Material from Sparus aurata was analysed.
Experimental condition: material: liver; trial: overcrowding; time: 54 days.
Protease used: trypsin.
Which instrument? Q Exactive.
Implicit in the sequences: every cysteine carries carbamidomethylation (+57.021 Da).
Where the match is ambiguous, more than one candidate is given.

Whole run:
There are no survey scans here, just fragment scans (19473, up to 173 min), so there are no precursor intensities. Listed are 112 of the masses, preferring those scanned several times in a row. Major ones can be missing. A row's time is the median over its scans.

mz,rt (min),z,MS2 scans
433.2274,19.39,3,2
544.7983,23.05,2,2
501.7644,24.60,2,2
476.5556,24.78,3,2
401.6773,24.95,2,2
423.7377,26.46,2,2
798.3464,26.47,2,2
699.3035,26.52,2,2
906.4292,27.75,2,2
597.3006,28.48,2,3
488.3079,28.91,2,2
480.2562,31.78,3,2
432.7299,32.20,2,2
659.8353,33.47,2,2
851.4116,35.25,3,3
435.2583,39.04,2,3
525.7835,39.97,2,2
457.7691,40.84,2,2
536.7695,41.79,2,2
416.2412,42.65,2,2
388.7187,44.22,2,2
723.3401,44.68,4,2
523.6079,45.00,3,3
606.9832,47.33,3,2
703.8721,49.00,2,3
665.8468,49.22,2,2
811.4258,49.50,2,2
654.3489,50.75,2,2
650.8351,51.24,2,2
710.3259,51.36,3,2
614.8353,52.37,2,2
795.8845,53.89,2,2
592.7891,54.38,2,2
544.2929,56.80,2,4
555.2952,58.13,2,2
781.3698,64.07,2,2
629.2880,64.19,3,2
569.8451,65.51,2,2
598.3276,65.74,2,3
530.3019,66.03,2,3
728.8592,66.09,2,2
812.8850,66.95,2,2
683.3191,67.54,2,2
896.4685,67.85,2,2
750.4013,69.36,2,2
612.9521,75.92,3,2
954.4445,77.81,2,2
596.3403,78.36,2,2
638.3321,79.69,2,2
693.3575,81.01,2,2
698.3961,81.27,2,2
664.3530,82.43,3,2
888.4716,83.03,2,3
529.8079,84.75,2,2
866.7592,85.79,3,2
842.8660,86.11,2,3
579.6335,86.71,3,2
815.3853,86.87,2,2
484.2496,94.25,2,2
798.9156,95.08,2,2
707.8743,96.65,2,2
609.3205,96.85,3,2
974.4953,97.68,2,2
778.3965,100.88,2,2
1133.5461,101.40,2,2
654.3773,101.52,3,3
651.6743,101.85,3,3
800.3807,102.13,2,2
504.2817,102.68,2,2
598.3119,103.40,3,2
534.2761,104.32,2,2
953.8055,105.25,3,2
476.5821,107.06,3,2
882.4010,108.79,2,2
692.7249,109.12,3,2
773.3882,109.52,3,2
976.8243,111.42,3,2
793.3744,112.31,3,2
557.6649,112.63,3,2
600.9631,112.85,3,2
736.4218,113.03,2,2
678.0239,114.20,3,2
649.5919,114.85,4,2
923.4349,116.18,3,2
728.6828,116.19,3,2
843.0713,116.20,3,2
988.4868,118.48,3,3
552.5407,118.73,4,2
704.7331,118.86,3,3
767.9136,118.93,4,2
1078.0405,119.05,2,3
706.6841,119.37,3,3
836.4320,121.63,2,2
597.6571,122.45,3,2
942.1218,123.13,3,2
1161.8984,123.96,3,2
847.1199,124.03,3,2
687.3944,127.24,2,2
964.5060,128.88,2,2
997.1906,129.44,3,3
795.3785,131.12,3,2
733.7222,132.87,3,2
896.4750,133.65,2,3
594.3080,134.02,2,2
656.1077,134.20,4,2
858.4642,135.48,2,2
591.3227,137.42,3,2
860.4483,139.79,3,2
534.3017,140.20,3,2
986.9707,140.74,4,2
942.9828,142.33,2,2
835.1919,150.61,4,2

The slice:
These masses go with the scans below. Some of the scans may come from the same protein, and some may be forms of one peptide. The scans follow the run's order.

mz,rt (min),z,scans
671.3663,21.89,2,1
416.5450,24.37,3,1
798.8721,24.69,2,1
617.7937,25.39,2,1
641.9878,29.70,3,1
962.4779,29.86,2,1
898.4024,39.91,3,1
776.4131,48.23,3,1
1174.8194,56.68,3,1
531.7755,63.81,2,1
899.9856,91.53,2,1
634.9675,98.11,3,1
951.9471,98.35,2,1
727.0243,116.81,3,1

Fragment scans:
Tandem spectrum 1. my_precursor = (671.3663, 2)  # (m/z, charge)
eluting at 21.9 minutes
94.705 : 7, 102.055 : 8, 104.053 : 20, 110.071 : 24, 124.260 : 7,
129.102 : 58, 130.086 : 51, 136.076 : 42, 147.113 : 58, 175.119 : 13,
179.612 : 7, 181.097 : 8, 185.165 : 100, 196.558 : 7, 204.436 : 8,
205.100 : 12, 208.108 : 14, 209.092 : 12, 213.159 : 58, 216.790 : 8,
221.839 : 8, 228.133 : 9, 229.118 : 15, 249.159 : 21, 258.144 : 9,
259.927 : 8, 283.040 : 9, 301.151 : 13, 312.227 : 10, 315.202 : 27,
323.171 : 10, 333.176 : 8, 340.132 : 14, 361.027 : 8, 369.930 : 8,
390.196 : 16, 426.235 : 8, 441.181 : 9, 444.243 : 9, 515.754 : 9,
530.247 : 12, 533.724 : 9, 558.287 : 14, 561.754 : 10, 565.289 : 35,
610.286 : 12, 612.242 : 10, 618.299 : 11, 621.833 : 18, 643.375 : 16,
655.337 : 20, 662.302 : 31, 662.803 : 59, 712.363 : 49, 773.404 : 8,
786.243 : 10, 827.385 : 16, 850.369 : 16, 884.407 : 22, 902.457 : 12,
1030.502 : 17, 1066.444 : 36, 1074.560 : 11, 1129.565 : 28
Ranking: {"VIVEEEAKEPAK": "high"}
Source protein: Cordon-bleu WH2 repeat protein (cobl, A0A671XLT3)
Peak assignments: 147.113 [y1] | 315.202 [y3] | 444.243 [y4] | 643.375 [y6] | 1030.502 [y9] | 515.754 [y9(2+)] | 1129.565 [y10] | 565.289 [y10(2+)] | 621.833 [y11(2+)] | 213.159 [b2] | 312.227 [b3] | 129.102 [y1-18] | 130.086 [y1-17] | 426.235 [y4-18] | 185.165 [a2] | 102.055 [imm(E)]

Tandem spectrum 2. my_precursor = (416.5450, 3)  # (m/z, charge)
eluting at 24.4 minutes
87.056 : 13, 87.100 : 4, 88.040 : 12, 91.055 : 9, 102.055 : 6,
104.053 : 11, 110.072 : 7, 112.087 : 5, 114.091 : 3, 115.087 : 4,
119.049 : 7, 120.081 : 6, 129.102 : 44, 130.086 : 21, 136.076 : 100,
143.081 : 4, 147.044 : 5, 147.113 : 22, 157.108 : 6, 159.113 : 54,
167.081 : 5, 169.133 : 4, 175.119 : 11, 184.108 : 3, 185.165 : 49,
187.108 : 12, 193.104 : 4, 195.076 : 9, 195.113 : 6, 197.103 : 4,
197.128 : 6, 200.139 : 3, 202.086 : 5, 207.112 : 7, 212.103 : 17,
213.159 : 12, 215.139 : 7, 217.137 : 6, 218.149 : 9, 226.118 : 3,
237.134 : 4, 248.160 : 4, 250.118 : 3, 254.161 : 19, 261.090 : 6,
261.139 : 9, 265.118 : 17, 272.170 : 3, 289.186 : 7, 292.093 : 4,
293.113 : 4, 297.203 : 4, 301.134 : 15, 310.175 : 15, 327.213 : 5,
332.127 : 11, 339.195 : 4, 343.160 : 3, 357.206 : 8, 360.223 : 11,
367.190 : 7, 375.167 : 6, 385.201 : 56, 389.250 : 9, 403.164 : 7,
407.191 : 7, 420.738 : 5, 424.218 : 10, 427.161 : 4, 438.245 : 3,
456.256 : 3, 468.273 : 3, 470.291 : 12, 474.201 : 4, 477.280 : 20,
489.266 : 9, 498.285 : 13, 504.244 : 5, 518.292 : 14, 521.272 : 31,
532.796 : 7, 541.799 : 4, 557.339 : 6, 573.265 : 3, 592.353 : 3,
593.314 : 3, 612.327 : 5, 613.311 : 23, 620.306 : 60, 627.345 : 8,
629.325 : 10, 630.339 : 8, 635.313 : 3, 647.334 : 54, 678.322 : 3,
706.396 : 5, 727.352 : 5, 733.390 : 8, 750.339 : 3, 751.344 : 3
Ranking: {"RPMIDNPNYK": "high"}
Source protein: Calnexin (CANX, A0A671UDM8)
Peak assignments: 147.113 [y1] | 310.175 [y2] | 424.218 [y3] | 521.272 [y4] | 261.139 [y4(2+)] | 635.313 [y5] | 750.339 [y6] | 254.161 [b2] | 385.201 [b3] | 193.104 [b3(2+)] | 498.285 [b4] | 613.311 [b5] | 727.352 [b6] | 129.102 [y1-18] | 130.086 [y1-17] | 407.191 [y3-17] | 504.244 [y4-17] | 237.134 [b2-17] | 367.190 [b3-18] | 357.206 [a3] | 470.291 [a4] | 343.160 [int IDN] | 375.167 [int PNY] | 474.201 [int MIDN] | 87.056 [imm(N)] | 88.040 [imm(D)] | 104.053 [imm(M)] | 112.087 [imm(R-17)] | 136.076 [imm(Y)]
Another precursor seems to contribute: VIMEAAAK (2+, m/z 416.73): 213.159 [b2] | 218.149 [y2] | 289.186 [y3] | 360.223 [y4] | 489.266 [y5] | 620.306 [y6] | 733.390 [y7]

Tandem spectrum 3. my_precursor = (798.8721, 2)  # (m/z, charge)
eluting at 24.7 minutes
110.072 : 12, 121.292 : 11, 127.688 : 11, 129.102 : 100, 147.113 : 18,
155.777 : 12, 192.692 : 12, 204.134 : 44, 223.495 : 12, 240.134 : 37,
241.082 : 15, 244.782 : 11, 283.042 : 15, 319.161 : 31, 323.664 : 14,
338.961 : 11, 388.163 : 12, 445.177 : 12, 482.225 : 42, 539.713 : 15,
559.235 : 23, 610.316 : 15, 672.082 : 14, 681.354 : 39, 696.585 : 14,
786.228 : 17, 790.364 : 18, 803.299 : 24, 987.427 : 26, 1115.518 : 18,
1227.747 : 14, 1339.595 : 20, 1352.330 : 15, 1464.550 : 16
Ranking: {"KEDADEDIAKYDGK": "high"}
Source protein: Calnexin (CANX, A0A671UDM8)
Peak assignments: 147.113 [y1] | 204.134 [y2] | 319.161 [y3] | 482.225 [y4] | 610.316 [y5] | 681.354 [y6] | 1339.595 [y12] | 559.235 [b5] | 803.299 [b7] | 987.427 [b9] | 1115.518 [b10] | 129.102 [y1-18] | 240.134 [b2-18] | 790.364 [parent-17(2+)]

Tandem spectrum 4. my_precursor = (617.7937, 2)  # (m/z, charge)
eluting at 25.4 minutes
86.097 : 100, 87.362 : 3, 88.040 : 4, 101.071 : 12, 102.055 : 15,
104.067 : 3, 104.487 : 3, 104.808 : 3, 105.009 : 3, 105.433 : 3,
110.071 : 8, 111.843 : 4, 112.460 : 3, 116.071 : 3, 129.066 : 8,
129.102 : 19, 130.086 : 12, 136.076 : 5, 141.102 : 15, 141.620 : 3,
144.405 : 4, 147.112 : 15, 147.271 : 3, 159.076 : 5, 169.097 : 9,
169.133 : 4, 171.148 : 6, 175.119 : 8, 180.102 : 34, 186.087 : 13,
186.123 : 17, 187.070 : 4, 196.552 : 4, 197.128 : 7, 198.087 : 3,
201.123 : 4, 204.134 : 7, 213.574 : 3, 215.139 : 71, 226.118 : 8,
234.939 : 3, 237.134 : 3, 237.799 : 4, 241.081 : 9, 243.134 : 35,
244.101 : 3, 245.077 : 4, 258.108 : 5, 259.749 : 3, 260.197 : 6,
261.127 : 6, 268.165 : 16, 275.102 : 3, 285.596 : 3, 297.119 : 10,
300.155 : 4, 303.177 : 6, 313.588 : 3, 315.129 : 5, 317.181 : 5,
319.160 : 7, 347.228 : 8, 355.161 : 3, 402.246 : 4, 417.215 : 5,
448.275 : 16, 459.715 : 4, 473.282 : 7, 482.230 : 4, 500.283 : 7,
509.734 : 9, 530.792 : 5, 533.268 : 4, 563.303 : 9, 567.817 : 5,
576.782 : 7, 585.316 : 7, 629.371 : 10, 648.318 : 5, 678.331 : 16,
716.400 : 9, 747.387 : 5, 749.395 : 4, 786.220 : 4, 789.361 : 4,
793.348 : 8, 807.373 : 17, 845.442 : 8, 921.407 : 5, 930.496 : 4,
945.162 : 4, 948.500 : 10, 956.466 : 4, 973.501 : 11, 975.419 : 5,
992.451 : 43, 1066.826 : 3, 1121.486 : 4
Ranking: {"LEGQEDDTSLK": "high"}
Source protein: Phosphatase, orphan 2 (PHOSPHO2, A0A671TI33)
Peak assignments: 147.112 [y1] | 260.197 [y2] | 347.228 [y3] | 448.275 [y4] | 563.303 [y5] | 678.331 [y6] | 807.373 [y7] | 992.451 [y9] | 1121.486 [y10] | 243.134 [b2] | 300.155 [b3] | 129.102 [y1-18] | 130.086 [y1-17] | 789.361 [y7-18] | 975.419 [y9-17] | 215.139 [a2] | 159.076 [int EG-28] | 186.087 [int GQ] | 187.070 [int EG] | 201.123 [int SL] | 245.077 [int ED] | 258.108 [int QE] | 297.119 [int EGQ-18] | 315.129 [int EGQ] | 86.097 [imm(L/I)] | 88.040 [imm(D)] | 101.071 [imm(Q)] | 102.055 [imm(E)]

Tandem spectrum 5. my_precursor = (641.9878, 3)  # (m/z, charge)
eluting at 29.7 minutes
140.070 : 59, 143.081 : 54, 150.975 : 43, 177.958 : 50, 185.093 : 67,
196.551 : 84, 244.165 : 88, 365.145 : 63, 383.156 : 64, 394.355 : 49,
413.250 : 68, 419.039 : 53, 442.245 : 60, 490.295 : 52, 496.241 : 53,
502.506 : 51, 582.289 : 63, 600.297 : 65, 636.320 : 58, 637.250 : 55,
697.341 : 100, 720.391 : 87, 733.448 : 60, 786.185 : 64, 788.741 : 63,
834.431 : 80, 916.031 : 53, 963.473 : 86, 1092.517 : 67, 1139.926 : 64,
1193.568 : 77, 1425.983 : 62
Ranking: {"QTSTLSLTEENTETNKK": "fairly high"}
Source protein: Starch-binding domain-containing protein 1 (stbd1, A0A671W389)
Peak assignments: 490.295 [y4] | 720.391 [y6] | 834.431 [y7] | 963.473 [y8] | 1092.517 [y9] | 1193.568 [y10] | 697.341 [y12(2+)] | 600.297 [b6-18] | 636.320 [parent-17(3+)]

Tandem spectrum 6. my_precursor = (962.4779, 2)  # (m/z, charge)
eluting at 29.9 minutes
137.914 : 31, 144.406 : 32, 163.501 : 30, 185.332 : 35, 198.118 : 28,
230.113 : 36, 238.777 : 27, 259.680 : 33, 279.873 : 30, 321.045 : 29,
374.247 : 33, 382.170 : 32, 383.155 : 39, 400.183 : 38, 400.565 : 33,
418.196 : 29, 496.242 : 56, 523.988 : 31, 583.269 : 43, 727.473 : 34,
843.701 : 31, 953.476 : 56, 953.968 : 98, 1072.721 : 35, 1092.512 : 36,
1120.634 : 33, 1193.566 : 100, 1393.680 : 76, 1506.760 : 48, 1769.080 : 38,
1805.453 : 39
Ranking: {"QTSTLSLTEENTETNKK": "fairly high"}
Source protein: Starch-binding domain-containing protein 1 (stbd1, A0A671W389)
Peak assignments: 1092.512 [y9] | 1193.566 [y10] | 1393.680 [y12] | 1506.760 [y13] | 230.113 [b2] | 418.196 [b4] | 400.183 [b4-18] | 953.476 [parent-18(2+)] | 953.968 [parent-17(2+)]

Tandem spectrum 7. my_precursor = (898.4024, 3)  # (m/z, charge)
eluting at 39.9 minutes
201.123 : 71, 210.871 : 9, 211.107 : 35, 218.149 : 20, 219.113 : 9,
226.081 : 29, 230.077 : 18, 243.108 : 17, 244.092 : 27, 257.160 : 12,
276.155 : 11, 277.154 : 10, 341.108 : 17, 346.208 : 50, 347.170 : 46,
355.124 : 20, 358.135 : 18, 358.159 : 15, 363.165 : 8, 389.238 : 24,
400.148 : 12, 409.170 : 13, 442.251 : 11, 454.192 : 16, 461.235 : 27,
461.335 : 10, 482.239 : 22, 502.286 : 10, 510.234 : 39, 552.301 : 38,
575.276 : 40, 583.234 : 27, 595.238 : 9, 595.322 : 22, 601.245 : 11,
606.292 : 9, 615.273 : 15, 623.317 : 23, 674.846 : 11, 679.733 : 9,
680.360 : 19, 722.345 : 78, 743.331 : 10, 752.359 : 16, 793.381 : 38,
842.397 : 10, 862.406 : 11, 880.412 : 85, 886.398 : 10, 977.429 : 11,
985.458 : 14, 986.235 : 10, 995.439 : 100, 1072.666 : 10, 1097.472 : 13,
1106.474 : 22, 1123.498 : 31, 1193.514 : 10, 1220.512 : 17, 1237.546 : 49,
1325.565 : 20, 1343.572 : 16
Ranking: {"EVENEQKQENDLNQDSAFNDGAAK": "high"}
Source protein: Starch-binding domain-containing protein 1 (stbd1, A0A671W389)
Peak assignments: 218.149 [y2] | 346.208 [y4] | 461.235 [y5] | 575.276 [y6] | 722.345 [y7] | 793.381 [y8] | 880.412 [y9] | 995.439 [y10] | 1123.498 [y11] | 1237.546 [y12] | 358.159 [b3] | 601.245 [b5] | 985.458 [b8] | 1343.572 [b11] | 862.406 [y9-18] | 977.429 [y10-18] | 1106.474 [y11-17] | 1220.512 [y12-17] | 211.107 [b2-18] | 454.192 [b4-18] | 583.234 [b5-18] | 1097.472 [b9-17] | 1325.565 [b11-18] | 201.123 [a2] | 219.113 [int AF] | 226.081 [int EN-18] | 230.077 [int ND] | 243.108 [int NQ] | 244.092 [int EN] | 257.160 [int QK] | 358.135 [int NQD]

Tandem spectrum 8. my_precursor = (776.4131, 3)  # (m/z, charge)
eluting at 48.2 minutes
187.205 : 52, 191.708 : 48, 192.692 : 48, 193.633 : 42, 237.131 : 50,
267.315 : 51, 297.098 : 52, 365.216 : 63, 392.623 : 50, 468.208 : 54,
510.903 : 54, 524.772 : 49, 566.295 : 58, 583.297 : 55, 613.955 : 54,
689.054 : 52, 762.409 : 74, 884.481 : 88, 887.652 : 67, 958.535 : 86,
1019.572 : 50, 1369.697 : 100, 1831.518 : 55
Ranking: {"APSAAPAPVPVPASETPSAADKPAK": "low"}
Source protein: Translation initiation factor eIF2B subunit delta (EIF2B4, A0A671V5J2), if the peptide is right
Peak assignments: 884.481 [y9] | 1369.697 [y14] | 566.295 [b7] | 762.409 [b9] | 958.535 [b11] | 365.216 [int PAPV]

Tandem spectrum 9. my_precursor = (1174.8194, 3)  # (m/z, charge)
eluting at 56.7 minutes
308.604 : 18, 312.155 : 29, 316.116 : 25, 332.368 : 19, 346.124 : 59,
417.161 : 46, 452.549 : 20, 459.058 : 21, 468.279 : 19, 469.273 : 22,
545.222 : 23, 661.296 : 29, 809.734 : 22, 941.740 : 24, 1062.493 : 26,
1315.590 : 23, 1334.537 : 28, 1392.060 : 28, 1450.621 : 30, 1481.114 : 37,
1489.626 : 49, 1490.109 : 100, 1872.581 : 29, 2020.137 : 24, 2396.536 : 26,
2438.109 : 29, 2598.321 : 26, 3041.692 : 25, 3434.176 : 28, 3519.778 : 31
Ranking: {"TDEAQPDVKEEEEEEEGEEEEEEKAEEAEK": "low"}
Source protein: Calnexin (CANX, A0A671UDM8), if the peptide is right
Peak assignments: 1062.493 [y9] | 1489.626 [y25(2+)] | 346.124 [b3] | 417.161 [b4] | 545.222 [b5] | 1481.114 [y25-17(2+)] | 312.155 [int PDV] | 316.116 [int DEA]

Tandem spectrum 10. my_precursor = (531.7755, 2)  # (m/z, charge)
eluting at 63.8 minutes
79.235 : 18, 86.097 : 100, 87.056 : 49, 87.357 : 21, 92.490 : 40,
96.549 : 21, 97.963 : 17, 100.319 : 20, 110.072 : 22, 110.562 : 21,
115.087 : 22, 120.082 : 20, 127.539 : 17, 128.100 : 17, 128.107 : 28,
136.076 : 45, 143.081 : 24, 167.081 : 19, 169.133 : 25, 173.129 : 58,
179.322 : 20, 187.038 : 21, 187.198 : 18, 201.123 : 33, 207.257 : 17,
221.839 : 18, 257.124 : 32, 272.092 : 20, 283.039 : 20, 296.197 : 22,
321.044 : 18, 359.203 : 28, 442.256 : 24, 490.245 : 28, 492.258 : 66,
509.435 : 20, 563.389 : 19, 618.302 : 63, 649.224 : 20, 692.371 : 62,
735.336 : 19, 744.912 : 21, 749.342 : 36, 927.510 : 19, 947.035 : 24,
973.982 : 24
Ranking: {"VTLMQMPSR": "high"}
Source protein: Eukaryotic translation initiation factor 3 subunit B (EIF3B, A0A671UYD8)
Peak assignments: 359.203 [y3] | 490.245 [y4] | 618.302 [y5] | 749.342 [y6] | 201.123 [b2] | 296.197 [b3-18] | 173.129 [a2] | 86.097 [imm(L/I)]

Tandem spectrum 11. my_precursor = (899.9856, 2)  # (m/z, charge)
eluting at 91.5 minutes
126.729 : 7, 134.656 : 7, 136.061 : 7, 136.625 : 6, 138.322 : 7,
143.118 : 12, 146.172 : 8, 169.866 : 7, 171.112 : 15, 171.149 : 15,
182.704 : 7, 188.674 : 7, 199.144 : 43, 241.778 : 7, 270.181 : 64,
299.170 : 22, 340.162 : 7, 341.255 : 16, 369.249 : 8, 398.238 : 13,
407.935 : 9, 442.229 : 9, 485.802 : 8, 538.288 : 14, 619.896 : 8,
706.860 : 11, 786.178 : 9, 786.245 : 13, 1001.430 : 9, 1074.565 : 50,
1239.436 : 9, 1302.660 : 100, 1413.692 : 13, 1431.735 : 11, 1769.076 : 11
Ranking: {"VVAVQPMPQNVNVTFR": "fairly high"}
Source protein: Starch-binding domain-containing protein 1 (stbd1, A0A671W389)
Peak assignments: 1074.565 [y9] | 1302.660 [y11] | 199.144 [b2] | 270.181 [b3] | 369.249 [b4] | 1413.692 [y12-17] | 706.860 [y12-18(2+)] | 171.149 [a2] | 341.255 [a4] | 143.118 [int VA-28] | 171.112 [int VA] | 299.170 [int AVQ] | 340.162 [int PQN] | 398.238 [int VAVQ]

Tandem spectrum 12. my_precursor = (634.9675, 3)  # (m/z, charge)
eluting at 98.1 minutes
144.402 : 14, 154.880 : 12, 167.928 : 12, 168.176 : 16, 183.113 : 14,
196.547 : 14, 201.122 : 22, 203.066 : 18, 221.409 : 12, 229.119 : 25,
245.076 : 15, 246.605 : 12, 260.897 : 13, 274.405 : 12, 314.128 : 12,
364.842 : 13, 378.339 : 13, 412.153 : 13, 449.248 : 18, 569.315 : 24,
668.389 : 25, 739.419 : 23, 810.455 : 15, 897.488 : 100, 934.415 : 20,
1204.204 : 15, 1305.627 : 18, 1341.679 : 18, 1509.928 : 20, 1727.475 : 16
Ranking: {"LDMSDEDSISAAVHAVSR": "fairly high"}
Source protein: Zgc:158868 (zgc:158868, A0A671Y4L5)
Peak assignments: 569.315 [y5] | 668.389 [y6] | 739.419 [y7] | 810.455 [y8] | 897.488 [y9] | 449.248 [y9(2+)] | 1341.679 [y13] | 229.119 [b2] | 201.122 [a2] | 203.066 [int SD] | 245.076 [int DE]

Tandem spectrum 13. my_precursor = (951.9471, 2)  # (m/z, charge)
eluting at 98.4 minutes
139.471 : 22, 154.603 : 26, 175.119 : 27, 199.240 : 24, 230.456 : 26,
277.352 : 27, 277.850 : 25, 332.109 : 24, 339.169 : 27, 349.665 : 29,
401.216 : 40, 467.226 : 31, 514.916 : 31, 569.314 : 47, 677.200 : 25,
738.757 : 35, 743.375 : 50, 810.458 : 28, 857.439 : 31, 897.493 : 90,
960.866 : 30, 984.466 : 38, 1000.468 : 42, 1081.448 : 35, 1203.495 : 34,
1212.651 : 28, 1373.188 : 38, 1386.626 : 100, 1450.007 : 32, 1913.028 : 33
The same neutral mass as scan 12, in a different charge state and at about the same time. The peaks in common include scan 12's y5, y8 and y9.
Ranking: {"LDMSDEDSISAAVHAVSR": "fairly high"}
Source protein: Zgc:158868 (zgc:158868, A0A671Y4L5)
Peak assignments: 175.119 [y1] | 569.314 [y5] | 810.458 [y8] | 897.493 [y9] | 332.109 [int SDE]

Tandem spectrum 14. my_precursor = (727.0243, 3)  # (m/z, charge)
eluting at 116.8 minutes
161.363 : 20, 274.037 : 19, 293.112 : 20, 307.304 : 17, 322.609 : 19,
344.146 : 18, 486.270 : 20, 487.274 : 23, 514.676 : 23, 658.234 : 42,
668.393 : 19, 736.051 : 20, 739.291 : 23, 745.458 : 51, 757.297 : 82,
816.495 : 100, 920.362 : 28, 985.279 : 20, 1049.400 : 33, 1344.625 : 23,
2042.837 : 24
Ranking: {"EHMMEVYETNVAGPFILAK": "fairly high"}
Source protein: Zgc:158868 (zgc:158868, A0A671Y4L5)
Peak assignments: 745.458 [y7] | 816.495 [y8] | 658.234 [b5] | 757.297 [b6] | 920.362 [b7] | 1049.400 [b8] | 739.291 [b6-18] | 293.112 [int YE]

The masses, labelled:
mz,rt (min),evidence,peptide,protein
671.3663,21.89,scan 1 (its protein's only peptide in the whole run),VIVEEEAKEPAK,cobl (rests on one peptide)
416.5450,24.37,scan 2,RPMIDNPNYK,CANX
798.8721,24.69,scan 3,KEDADEDIAKYDGK,CANX
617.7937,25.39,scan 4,LEGQEDDTSLK,PHOSPHO2
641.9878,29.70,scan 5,QTSTLSLTEENTETNKK,stbd1
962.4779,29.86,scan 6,QTSTLSLTEENTETNKK,stbd1
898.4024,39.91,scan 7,EVENEQKQENDLNQDSAFNDGAAK,stbd1
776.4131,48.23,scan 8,APSAAPAPVPVPASETPSAADKPAK (uncertain),"EIF2B4, if the peptide is right"
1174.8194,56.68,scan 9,TDEAQPDVKEEEEEEEGEEEEEEKAEEAEK (uncertain),"CANX, if the peptide is right"
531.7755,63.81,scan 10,VTLMQMPSR,EIF3B
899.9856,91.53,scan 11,VVAVQPMPQNVNVTFR,stbd1
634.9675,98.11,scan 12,LDMSDEDSISAAVHAVSR,Zgc:158868 (A0A671Y4L5)
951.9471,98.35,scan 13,LDMSDEDSISAAVHAVSR,Zgc:158868 (A0A671Y4L5)
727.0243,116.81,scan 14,EHMMEVYETNVAGPFILAK,Zgc:158868 (A0A671Y4L5)

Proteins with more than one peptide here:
- Scans 2 and 3: 2 peptides of Calnexin (CANX, A0A671UDM8). These scans cover residues 110-123 and 391-400 of its 611 residues. Scan 9 may belong here too.
- Scans 5, 6, 7 and 11: 3 peptides of Starch-binding domain-containing protein 1 (stbd1, A0A671W389). These scans cover residues 565-588 and 1093-1125 of its 1215 residues.
- Scans 12, 13 and 14: 2 peptides of Zgc:158868 (zgc:158868, A0A671Y4L5). These scans cover residues 64-81 and 112-130 of its 263 residues.